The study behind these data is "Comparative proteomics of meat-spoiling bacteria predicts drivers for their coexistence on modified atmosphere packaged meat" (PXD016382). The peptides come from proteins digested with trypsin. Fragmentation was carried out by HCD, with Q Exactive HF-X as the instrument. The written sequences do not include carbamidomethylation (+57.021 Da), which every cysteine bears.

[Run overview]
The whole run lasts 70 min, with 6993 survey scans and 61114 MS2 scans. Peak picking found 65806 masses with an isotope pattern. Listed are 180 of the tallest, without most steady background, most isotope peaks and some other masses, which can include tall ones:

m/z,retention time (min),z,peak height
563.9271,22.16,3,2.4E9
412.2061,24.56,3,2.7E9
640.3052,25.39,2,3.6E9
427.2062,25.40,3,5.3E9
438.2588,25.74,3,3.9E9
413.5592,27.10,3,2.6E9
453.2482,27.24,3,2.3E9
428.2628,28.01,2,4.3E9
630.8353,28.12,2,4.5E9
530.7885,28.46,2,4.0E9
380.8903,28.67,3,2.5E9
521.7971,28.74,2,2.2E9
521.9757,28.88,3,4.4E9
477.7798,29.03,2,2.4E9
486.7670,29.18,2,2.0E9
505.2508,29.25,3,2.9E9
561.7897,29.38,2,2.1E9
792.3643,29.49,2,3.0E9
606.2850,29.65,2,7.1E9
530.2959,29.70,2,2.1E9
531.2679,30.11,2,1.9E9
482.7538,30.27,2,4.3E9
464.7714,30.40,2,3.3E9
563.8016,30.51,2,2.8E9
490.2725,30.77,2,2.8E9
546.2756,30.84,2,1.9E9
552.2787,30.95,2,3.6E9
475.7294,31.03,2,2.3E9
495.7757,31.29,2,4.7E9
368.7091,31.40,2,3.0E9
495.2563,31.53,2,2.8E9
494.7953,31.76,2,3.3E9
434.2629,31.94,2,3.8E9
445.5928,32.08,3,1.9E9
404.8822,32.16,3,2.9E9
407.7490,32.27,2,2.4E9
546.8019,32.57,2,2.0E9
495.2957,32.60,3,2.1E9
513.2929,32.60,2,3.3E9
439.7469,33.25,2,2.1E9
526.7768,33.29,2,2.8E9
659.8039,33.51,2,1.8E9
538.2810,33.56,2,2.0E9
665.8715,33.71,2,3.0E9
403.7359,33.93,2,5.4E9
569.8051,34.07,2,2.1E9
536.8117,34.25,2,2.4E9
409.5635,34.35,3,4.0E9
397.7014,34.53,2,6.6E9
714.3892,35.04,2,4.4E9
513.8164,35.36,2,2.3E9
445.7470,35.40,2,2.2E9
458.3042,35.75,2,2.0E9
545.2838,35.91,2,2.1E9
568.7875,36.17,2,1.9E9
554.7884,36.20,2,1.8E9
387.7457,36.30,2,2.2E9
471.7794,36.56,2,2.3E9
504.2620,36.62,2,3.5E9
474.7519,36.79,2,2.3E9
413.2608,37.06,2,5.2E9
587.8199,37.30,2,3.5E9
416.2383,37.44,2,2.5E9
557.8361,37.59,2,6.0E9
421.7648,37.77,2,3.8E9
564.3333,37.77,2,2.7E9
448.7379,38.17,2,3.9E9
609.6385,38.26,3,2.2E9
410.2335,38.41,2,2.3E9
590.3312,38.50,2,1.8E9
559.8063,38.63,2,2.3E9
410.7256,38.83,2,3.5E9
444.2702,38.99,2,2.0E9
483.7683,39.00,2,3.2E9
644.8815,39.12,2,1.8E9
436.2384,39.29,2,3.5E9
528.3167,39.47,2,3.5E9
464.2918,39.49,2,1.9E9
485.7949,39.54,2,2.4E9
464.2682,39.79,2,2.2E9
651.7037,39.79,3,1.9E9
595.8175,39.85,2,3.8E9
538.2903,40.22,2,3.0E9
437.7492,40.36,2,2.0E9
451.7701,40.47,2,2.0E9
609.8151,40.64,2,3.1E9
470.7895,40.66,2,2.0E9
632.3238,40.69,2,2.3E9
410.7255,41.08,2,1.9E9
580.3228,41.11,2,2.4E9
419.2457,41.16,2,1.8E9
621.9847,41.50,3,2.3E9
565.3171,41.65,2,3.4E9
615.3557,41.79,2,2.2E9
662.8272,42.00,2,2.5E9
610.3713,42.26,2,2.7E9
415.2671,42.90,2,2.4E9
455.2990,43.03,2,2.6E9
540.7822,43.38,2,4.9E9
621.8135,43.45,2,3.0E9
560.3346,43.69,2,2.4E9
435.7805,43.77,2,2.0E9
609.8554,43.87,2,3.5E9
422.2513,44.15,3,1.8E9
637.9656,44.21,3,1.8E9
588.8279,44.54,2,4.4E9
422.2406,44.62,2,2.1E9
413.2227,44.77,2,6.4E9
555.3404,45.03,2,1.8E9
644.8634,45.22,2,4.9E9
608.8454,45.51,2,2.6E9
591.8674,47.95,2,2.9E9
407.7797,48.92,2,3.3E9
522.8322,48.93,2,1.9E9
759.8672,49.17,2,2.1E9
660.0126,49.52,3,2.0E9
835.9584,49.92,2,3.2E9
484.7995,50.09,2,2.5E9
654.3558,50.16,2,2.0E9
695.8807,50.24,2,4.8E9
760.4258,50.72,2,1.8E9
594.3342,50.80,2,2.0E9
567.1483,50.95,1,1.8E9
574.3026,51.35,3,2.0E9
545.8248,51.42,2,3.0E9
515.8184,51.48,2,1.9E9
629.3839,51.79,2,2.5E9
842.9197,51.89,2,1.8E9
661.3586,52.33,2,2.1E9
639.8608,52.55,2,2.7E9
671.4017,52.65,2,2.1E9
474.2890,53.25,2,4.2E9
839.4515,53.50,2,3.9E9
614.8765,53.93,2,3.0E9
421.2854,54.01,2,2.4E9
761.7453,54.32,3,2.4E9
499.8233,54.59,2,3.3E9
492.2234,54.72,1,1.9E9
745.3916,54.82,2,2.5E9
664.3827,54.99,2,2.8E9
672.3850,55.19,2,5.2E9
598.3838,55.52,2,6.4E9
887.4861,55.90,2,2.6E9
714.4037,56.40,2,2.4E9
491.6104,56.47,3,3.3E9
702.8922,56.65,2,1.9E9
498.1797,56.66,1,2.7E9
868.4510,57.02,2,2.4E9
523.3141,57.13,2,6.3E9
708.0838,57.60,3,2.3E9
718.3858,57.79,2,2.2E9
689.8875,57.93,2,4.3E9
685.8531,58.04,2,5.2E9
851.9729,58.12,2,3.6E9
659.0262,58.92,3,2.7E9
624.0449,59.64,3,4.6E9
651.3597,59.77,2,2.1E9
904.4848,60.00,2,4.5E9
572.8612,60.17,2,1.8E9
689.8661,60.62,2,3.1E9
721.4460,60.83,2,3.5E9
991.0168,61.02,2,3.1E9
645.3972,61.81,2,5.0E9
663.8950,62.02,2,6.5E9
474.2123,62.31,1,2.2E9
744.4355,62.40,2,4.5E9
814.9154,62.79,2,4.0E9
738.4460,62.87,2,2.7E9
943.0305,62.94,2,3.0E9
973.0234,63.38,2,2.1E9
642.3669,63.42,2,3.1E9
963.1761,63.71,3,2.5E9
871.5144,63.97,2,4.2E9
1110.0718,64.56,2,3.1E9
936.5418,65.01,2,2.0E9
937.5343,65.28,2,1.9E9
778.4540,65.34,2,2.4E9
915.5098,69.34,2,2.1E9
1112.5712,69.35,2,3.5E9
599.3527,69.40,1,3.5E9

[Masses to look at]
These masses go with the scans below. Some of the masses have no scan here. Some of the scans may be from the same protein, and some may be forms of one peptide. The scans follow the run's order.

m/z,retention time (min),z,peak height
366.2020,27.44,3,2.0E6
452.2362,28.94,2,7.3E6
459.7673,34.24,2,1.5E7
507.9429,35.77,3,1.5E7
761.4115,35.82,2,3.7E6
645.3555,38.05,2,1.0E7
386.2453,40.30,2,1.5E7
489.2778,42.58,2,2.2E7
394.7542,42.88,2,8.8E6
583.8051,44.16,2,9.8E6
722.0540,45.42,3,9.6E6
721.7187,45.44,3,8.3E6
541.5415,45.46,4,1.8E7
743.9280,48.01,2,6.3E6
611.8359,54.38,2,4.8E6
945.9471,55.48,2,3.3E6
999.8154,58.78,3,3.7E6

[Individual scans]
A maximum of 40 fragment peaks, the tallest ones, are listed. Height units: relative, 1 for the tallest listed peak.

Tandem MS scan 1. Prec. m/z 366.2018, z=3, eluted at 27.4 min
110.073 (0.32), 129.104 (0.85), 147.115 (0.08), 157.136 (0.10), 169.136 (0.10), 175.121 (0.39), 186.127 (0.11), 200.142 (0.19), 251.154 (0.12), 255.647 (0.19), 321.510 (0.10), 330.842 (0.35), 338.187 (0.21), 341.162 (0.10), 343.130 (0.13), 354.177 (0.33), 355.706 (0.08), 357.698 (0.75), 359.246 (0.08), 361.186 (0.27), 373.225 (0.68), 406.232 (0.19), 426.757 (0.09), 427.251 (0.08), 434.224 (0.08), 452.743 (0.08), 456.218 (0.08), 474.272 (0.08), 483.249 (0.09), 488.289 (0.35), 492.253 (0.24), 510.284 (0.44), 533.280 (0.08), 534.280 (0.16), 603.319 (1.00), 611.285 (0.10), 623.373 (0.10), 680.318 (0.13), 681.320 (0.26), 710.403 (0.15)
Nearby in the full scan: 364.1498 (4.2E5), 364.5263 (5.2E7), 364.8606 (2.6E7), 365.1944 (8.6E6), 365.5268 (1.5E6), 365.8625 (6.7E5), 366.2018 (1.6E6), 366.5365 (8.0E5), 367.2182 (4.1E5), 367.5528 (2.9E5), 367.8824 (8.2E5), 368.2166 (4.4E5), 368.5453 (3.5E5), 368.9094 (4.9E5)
Assignments: 110.073 -> immonium H, 175.121 -> y1, 255.647 -> y4++, 338.187 -> SIH internal, 355.706 -> y6++, 373.225 -> y3, 406.232 -> y7++, 456.218 -> b5-H2O, 483.249 -> y9-H2O++, 492.253 -> y9++, 510.284 -> y4, 623.373 -> y5, 710.403 -> y6
Ranked matches:
1) IGDTSIHPTR (confidence 0.99)

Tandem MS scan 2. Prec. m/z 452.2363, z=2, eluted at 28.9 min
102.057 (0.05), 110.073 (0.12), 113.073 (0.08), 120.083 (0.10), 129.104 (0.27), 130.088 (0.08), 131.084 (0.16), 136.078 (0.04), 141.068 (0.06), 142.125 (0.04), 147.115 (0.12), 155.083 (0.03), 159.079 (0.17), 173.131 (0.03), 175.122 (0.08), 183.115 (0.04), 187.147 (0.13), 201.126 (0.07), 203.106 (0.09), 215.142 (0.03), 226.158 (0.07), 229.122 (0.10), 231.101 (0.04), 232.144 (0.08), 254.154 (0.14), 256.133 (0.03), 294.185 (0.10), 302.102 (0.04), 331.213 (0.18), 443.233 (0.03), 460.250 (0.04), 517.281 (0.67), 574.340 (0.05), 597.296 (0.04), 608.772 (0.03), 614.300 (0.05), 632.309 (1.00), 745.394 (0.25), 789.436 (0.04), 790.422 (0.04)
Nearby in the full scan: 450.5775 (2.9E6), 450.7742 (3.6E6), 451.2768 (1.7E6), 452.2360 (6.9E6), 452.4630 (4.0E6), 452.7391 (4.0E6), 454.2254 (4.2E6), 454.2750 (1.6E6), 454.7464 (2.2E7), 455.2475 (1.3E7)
Assignments: 102.057 -> immonium E, 131.084 -> a2, 141.068 -> b2-H2O, 159.079 -> b2, 175.122 -> y1, 187.147 -> TI-CO internal, 201.126 -> ID-CO internal, 215.142 -> TI internal, 229.122 -> ID internal, 232.144 -> y2, 254.154 -> b3-H2O, 302.102 -> DGE internal, 331.213 -> y3, 443.233 -> p-H2O++, 517.281 -> y5, 614.300 -> y6-H2O, 632.309 -> y6, 745.394 -> y7
Ranked matches:
1) GTIDGEVGR (confidence 0.99)

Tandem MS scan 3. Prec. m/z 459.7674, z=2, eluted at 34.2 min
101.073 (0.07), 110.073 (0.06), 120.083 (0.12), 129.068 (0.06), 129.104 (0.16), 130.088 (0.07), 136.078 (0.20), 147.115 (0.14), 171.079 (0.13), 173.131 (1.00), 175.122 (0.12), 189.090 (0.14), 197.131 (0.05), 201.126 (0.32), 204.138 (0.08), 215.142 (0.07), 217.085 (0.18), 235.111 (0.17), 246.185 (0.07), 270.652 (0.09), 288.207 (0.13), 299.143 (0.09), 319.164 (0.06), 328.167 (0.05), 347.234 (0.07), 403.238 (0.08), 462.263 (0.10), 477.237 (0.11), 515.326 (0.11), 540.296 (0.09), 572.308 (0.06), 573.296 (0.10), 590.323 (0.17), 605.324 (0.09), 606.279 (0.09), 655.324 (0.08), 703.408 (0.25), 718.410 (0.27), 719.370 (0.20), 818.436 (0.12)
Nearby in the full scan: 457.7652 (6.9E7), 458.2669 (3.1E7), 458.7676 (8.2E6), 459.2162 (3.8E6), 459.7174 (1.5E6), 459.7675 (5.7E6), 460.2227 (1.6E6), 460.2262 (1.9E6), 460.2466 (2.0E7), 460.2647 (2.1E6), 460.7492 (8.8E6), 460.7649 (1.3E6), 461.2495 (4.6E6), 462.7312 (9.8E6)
Assignments: 129.104 -> y1-H2O, 130.088 -> y1-NH3, 147.115 -> y1, 173.131 -> a2, 201.126 -> b2, 246.185 -> y2, 347.234 -> y3, 605.324 -> y5, 718.410 -> y6
Ranked matches:
1) SIIEETVK (confidence 0.50)
2) TVLTEEVK (confidence 0.30)
3) something unlisted (confidence 0.20)
Probably mixed in: TDIQDSLK [z=2] - 217.085 -> b2, 462.263 -> y4, 590.323 -> y5, 703.408 -> y6, 818.436 -> y7

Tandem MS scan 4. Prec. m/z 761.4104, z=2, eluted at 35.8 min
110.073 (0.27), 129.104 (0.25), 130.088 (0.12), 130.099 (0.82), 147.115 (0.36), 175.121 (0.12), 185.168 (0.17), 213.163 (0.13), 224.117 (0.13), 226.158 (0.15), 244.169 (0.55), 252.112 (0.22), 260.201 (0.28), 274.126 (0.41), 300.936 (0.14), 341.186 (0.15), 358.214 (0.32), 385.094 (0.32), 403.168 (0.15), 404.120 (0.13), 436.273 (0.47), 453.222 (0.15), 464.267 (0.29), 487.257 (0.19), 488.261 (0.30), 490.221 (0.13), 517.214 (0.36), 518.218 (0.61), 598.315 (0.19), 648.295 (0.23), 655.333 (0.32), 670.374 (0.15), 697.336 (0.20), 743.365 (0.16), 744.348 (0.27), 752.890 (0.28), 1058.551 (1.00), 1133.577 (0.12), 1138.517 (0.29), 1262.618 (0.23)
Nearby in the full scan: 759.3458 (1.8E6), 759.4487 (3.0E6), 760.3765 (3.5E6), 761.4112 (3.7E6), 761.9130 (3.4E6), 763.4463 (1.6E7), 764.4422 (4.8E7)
Assignments: 110.073 -> immonium H, 129.104 -> y1-H2O, 130.088 -> y1-NH3, 147.115 -> y1, 185.168 -> a2, 213.163 -> b2, 260.201 -> y2, 436.273 -> a4, 464.267 -> b4, 598.315 -> y10++, 655.333 -> y11++, 752.890 -> p-NH3++, 1058.551 -> y9, 1133.577 -> b10, 1262.618 -> b11
Ranked matches:
1) VINHPEQVTDELK (confidence 0.90)

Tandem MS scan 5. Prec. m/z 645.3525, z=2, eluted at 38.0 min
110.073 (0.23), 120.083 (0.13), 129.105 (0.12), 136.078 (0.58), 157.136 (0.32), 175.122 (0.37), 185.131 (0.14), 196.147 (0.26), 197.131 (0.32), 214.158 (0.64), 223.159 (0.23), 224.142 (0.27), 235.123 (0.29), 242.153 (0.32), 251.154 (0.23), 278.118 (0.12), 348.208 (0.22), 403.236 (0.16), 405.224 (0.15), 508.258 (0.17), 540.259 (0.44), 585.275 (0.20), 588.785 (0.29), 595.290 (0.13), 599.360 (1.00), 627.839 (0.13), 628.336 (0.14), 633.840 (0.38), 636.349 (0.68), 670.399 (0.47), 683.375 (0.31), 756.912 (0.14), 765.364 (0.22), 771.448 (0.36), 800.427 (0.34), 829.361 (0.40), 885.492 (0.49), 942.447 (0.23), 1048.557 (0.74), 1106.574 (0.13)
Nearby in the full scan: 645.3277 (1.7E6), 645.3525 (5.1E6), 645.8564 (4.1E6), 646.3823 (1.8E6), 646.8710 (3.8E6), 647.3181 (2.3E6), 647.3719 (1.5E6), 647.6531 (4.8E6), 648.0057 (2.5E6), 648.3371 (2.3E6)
Assignments: 136.078 -> immonium Y, 175.122 -> y1, 197.131 -> PV internal, 214.158 -> a2, 224.142 -> b2-H2O, 242.153 -> b2, 278.118 -> YN internal, 403.236 -> y3, 599.360 -> y5, 636.349 -> p-H2O++, 670.399 -> y6, 771.448 -> y7, 885.492 -> y8, 1048.557 -> y9
Ranked matches:
1) QLYNTAPVVER (confidence 0.99)

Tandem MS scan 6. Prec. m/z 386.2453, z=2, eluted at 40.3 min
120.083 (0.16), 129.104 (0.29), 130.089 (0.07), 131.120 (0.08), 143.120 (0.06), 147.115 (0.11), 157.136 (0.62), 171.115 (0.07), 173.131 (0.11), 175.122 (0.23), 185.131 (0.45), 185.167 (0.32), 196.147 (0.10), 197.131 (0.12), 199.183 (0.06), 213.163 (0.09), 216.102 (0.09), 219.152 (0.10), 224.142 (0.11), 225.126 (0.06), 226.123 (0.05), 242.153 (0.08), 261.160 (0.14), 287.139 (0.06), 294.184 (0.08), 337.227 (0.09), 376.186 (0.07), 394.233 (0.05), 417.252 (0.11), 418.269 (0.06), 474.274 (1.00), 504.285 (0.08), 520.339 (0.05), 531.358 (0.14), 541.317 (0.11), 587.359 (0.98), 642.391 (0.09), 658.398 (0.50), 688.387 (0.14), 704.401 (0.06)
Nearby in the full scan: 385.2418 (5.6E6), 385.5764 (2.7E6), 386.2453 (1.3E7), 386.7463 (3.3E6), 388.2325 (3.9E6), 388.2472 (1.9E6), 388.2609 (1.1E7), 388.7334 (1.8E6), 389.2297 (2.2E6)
Assignments: 143.120 -> IG-CO internal, 157.136 -> a2, 171.115 -> IG internal, 175.122 -> y1, 185.131 -> b2, 242.153 -> AIG internal, 287.139 -> y2-NH3, 294.184 -> y5++, 337.227 -> b4-H2O, 417.252 -> y3, 474.274 -> y4, 587.359 -> y5, 658.398 -> y6
Ranked matches:
1) LAIGIER (confidence 0.99)

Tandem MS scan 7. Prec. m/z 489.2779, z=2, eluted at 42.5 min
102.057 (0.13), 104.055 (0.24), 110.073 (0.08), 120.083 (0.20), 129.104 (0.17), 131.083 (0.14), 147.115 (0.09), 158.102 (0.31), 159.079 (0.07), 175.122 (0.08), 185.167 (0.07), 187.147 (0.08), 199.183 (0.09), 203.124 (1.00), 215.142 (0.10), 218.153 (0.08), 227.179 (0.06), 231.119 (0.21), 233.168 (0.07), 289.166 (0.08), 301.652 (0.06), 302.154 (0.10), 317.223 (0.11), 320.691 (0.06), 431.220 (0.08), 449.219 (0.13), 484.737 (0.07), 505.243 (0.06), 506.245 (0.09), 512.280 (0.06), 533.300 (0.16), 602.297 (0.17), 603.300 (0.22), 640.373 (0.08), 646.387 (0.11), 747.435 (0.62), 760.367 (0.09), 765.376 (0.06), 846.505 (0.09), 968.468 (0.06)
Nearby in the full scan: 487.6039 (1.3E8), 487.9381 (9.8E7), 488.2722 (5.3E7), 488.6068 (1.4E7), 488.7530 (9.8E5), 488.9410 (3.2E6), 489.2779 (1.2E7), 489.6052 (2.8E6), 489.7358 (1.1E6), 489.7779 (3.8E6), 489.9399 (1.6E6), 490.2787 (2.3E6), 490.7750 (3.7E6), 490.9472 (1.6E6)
Assignments: 104.055 -> immonium M, 129.104 -> y1-H2O, 147.115 -> y1, 187.147 -> TL-CO internal, 203.124 -> a2, 215.142 -> TL internal, 218.153 -> y2, 231.119 -> b2, 317.223 -> y3, 431.220 -> TLTD internal, 533.300 -> y5, 646.387 -> y6, 747.435 -> y7, 846.505 -> y8
Ranked matches:
1) MVTLTDVAK (confidence 0.99)

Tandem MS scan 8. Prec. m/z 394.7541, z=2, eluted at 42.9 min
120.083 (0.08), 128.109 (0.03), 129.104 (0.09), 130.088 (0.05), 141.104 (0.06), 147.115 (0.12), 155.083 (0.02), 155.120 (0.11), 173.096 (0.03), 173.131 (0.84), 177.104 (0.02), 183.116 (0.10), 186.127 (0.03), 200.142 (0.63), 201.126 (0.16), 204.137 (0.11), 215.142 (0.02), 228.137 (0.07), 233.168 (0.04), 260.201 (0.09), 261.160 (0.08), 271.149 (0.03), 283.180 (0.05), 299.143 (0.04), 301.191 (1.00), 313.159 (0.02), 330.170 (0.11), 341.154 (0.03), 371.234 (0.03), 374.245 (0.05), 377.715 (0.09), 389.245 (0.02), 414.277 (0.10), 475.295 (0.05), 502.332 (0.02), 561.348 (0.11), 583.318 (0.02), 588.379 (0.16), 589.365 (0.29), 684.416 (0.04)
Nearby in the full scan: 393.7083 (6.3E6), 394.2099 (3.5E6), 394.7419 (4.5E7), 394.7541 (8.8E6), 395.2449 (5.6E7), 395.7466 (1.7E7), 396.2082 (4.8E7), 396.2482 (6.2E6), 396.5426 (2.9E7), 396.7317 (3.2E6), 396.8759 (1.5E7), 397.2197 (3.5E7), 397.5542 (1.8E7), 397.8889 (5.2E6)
Assignments: 129.104 -> y1-H2O, 130.088 -> y1-NH3, 147.115 -> y1, 173.131 -> a2, 183.116 -> b2-H2O, 186.127 -> y2-H2O, 201.126 -> b2, 204.137 -> y2, 228.137 -> LGG internal, 261.160 -> y3, 374.245 -> y4, 475.295 -> y5, 588.379 -> y6
Ranked matches:
1) SILTLGGK (confidence 0.95)

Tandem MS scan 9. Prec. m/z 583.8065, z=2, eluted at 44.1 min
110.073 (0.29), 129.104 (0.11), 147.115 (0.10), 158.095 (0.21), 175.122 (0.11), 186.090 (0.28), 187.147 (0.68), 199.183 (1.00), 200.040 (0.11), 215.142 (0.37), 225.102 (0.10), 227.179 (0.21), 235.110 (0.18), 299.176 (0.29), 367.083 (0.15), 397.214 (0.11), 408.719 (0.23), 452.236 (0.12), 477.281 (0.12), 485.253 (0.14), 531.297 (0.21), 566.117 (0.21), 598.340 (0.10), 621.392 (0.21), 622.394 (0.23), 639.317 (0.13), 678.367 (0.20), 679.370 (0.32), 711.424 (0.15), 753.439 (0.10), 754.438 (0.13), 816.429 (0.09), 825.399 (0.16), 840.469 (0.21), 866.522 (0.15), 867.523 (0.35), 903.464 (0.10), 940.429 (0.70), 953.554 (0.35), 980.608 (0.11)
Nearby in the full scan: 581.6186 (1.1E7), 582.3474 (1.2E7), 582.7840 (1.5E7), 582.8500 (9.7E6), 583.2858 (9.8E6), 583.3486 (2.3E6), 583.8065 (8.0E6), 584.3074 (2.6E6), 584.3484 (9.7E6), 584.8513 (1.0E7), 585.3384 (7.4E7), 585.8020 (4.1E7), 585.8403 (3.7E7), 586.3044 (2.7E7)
Assignments: 129.104 -> y1-H2O, 147.115 -> y1, 199.183 -> a2, 227.179 -> b2, 397.214 -> y3, 639.317 -> y5, 825.399 -> y6, 940.429 -> y7
Ranked matches:
1) LIDWNQYSK (confidence 0.99)
Probably mixed in: TIIELIHSGGK [z=2] - 215.142 -> b2, 485.253 -> y5, 598.340 -> y6, 711.424 -> y7, 840.469 -> y8, 953.554 -> y9

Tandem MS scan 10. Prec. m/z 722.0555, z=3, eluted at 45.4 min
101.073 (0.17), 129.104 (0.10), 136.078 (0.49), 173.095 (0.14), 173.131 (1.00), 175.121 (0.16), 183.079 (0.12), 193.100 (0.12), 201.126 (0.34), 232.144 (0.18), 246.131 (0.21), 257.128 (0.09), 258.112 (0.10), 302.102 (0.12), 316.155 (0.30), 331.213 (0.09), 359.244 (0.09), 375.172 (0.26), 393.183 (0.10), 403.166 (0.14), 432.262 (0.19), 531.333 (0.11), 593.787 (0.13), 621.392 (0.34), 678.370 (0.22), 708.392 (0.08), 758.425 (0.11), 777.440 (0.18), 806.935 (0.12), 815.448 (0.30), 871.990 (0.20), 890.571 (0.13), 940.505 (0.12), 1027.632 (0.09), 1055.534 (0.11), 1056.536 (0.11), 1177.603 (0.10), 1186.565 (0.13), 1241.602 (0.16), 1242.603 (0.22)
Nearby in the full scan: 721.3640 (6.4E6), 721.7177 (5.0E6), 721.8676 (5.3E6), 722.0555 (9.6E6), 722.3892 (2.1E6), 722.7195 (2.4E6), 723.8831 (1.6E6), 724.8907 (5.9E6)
Assignments: 101.073 -> immonium Q, 136.078 -> immonium Y, 173.095 -> a2, 175.121 -> y1, 183.079 -> b2-H2O, 258.112 -> b3, 403.166 -> b4-H2O, 621.392 -> y5, 758.425 -> y13++, 806.935 -> y14-NH3++, 815.448 -> y14++, 871.990 -> y15++, 890.571 -> y8, 1027.632 -> y9
Ranked matches:
1) EAGYINTMQQHGLVPVIHR via the M+1 peak (confidence 0.90)

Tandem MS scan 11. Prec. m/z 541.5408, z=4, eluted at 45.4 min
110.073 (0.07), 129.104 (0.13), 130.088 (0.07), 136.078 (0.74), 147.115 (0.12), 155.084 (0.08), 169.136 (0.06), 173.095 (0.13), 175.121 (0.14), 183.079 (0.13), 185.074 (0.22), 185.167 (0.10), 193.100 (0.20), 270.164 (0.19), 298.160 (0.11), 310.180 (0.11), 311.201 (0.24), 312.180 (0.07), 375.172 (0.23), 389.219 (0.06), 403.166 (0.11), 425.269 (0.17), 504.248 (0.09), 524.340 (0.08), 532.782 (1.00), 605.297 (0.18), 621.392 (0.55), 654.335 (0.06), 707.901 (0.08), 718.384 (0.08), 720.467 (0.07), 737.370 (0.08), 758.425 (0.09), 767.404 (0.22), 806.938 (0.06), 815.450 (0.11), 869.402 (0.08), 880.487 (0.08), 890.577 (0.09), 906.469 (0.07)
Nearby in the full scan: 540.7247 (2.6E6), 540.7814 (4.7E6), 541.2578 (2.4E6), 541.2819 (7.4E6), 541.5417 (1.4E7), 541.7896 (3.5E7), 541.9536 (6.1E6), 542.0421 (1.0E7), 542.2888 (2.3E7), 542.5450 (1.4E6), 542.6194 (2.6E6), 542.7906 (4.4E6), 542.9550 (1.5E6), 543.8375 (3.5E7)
Assignments: 110.073 -> immonium H, 136.078 -> immonium Y, 173.095 -> a2, 175.121 -> y1, 183.079 -> b2-H2O, 311.201 -> y5++, 312.180 -> y2, 403.166 -> b4-H2O, 425.269 -> y3, 524.340 -> y4, 621.392 -> y5, 707.901 -> y12++, 720.467 -> y6, 758.425 -> y13++, 806.938 -> y14-NH3++, 815.450 -> y14++, 890.577 -> y8
Ranked matches:
1) EAGYINTMQQHGLVPVIHR (confidence 0.90)
Probably mixed in: YKEEVGSLLTDVDR [z=3] - 389.219 -> y3, 504.248 -> y4, 605.297 -> y5, 718.384 -> y6, 906.469 -> b8

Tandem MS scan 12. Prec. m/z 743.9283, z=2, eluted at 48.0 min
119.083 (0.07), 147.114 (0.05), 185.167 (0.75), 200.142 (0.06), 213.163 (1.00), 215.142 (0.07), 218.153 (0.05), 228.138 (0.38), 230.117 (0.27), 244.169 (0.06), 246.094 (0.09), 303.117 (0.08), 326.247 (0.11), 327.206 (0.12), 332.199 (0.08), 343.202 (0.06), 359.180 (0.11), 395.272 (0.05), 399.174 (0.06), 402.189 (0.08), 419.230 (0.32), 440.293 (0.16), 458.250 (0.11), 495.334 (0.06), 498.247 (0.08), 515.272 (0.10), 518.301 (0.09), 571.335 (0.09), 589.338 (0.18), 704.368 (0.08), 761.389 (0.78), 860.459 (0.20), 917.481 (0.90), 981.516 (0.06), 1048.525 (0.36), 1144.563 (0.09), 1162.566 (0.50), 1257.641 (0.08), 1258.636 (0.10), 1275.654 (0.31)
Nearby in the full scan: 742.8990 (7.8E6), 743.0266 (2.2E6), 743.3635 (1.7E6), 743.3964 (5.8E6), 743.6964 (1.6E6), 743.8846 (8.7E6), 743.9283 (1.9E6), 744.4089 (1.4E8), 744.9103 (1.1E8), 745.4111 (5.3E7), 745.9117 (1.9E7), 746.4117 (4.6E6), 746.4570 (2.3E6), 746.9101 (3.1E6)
Assignments: 147.114 -> y1, 200.142 -> a3, 218.153 -> y2, 228.138 -> b3, 327.206 -> b4, 440.293 -> b5
Ranked matches:
1) VGAVISPGSEMLKAK (confidence 0.45)
2) NTPIYLVNTQVPK (confidence 0.10)
3) something unlisted (confidence 0.45)
Probably mixed in: IVINMGVGDAVSNAK [z=2] - 213.163 -> b2, 326.247 -> b3, 332.199 -> y3, 419.230 -> y4, 518.301 -> y5, 571.335 -> b5, 589.338 -> y6, 704.368 -> y7, 761.389 -> y8, 860.459 -> y9, 917.481 -> y10, 1048.525 -> y11, 1162.566 -> y12, 1275.654 -> y13

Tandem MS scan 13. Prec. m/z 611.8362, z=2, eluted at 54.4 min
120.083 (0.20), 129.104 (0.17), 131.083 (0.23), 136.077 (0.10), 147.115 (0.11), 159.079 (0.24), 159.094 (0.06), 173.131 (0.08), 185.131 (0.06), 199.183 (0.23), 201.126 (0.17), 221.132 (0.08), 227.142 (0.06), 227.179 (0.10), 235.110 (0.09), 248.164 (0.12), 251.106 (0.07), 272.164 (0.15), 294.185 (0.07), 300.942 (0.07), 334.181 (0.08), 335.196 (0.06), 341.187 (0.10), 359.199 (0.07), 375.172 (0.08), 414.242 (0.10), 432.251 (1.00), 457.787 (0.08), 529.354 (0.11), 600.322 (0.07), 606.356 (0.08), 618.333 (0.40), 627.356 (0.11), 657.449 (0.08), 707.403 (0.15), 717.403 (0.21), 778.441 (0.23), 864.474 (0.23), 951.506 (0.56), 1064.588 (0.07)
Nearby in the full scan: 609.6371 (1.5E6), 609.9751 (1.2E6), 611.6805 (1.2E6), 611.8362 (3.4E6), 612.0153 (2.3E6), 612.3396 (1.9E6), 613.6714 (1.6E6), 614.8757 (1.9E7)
Assignments: 120.083 -> immonium F, 129.104 -> y1-H2O, 131.083 -> a2, 147.115 -> y1, 159.079 -> b2, 159.094 -> immonium W, 173.131 -> IS-CO internal, 185.131 -> AI internal, 201.126 -> IS internal, 235.110 -> SF internal, 248.164 -> y2, 272.164 -> b3, 334.181 -> SFV internal, 335.196 -> y3, 341.187 -> b4-H2O, 359.199 -> b4, 414.242 -> y4-H2O, 432.251 -> y4, 600.322 -> y5-H2O, 618.333 -> y5, 717.403 -> y6, 864.474 -> y7, 951.506 -> y8, 1064.588 -> y9
Ranked matches:
1) SAISFVWPSTK (confidence 0.99)

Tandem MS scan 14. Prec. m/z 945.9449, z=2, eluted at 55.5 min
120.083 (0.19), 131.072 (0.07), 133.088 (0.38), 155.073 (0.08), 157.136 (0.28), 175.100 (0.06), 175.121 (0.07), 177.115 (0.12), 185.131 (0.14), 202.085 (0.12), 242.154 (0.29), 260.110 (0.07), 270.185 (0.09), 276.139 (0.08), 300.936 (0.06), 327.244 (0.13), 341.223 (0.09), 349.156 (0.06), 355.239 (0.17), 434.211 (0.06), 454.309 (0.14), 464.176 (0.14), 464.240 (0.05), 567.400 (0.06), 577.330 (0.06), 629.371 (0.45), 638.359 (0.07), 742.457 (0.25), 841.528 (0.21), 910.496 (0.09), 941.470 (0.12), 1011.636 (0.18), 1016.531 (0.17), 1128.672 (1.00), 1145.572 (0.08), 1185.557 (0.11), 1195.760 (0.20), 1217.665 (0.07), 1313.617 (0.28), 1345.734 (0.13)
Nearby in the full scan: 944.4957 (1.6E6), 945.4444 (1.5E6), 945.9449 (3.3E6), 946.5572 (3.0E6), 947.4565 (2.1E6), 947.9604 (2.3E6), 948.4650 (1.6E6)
Assignments: 120.083 -> immonium F, 175.121 -> y1, 202.085 -> b2, 349.156 -> b3, 464.240 -> y4, 910.496 -> y8, 1185.557 -> y10, 1313.617 -> y12
Ranked matches:
1) NSFDIGACDGYIITGMR via the M+1 peak (confidence 0.90)

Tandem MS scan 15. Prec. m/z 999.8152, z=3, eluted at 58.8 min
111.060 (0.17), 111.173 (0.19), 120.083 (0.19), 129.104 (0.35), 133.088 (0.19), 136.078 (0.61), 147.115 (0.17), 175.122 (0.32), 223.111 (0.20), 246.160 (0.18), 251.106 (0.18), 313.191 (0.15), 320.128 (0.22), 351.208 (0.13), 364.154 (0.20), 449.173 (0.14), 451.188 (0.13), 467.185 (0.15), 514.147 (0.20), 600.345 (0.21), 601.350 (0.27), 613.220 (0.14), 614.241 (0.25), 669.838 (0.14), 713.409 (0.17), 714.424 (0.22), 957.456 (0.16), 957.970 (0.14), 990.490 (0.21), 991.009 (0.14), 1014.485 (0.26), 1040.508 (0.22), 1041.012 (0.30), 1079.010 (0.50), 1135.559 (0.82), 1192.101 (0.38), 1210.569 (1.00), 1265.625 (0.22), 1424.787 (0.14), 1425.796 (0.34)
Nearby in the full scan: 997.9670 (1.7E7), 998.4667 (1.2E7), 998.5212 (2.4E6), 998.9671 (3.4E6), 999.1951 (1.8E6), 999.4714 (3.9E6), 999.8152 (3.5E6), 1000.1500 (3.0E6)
Assignments: 120.083 -> immonium F, 136.078 -> immonium Y, 175.122 -> y1, 223.111 -> a2, 251.106 -> b2, 320.128 -> b3-H2O, 364.154 -> SEF internal, 449.173 -> b4-H2O, 451.188 -> SSEF internal, 467.185 -> b4, 669.838 -> y12++, 957.456 -> y16++, 1014.485 -> y17++, 1079.010 -> y18++, 1135.559 -> y19++, 1192.101 -> y20++, 1210.569 -> y11, 1265.625 -> y21++
Ranked matches:
1) YSSEFIIENWNQFKPGTAFICSSDR via the M+1 peak (confidence 0.90)

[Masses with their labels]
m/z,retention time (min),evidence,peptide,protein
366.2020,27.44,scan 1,IGDTSIHPTR,Acyltransferase (A0A7Z8CY44)
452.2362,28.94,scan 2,GTIDGEVGR,Acyltransferase (A0A7Z8CY44)
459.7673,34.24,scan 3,SIIEETVK (uncertain),-
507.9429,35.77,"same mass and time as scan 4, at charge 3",VINHPEQVTDELK,LacI family transcriptional regulator (A0A5F0N5K4)
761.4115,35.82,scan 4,VINHPEQVTDELK,LacI family transcriptional regulator (A0A5F0N5K4)
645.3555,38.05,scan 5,QLYNTAPVVER,Acyltransferase (A0A7Z8CY44)
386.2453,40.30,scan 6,LAIGIER,LacI family transcriptional regulator (A0A5F0N5K4)
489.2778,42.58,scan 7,MVTLTDVAK,LacI family transcriptional regulator (A0A5F0N5K4)
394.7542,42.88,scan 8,SILTLGGK,LacI family transcriptional regulator (A0A5F0N5K4)
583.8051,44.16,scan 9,LIDWNQYSK,Acyltransferase (A0A7Z8CY44)
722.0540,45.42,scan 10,EAGYINTMQQHGLVPVIHR via the M+1 peak,LacI family transcriptional regulator (A0A5F0N5K4)
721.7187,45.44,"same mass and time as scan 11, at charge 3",EAGYINTMQQHGLVPVIHR,LacI family transcriptional regulator (A0A5F0N5K4)
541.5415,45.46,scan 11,EAGYINTMQQHGLVPVIHR,LacI family transcriptional regulator (A0A5F0N5K4)
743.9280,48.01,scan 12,VGAVISPGSEMLKAK (only a guess),-
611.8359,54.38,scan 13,SAISFVWPSTK,Acyltransferase (A0A7Z8CY44)
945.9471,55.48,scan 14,NSFDIGACDGYIITGMR via the M+1 peak,LacI family transcriptional regulator (A0A5F0N5K4)
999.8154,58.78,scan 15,YSSEFIIENWNQFKPGTAFICSSDR via the M+1 peak,LacI family transcriptional regulator (A0A5F0N5K4)

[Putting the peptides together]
- Scans 1, 2, 5, 9 and 13: 5 peptides of Acyltransferase (CKN69_07565, A0A7Z8CY44). These scans cover residues 217-227, 325-334, 488-507 and 577-585 of its 625 residues.
- Scans 4, 6, 7, 8, 10, 11, 14 and 15: 7 peptides of LacI family transcriptional regulator (CKN69_02035, A0A5F0N5K4). These scans cover residues 1-9, 21-33, 101-117, 183-201 and 208-247 of its 321 residues.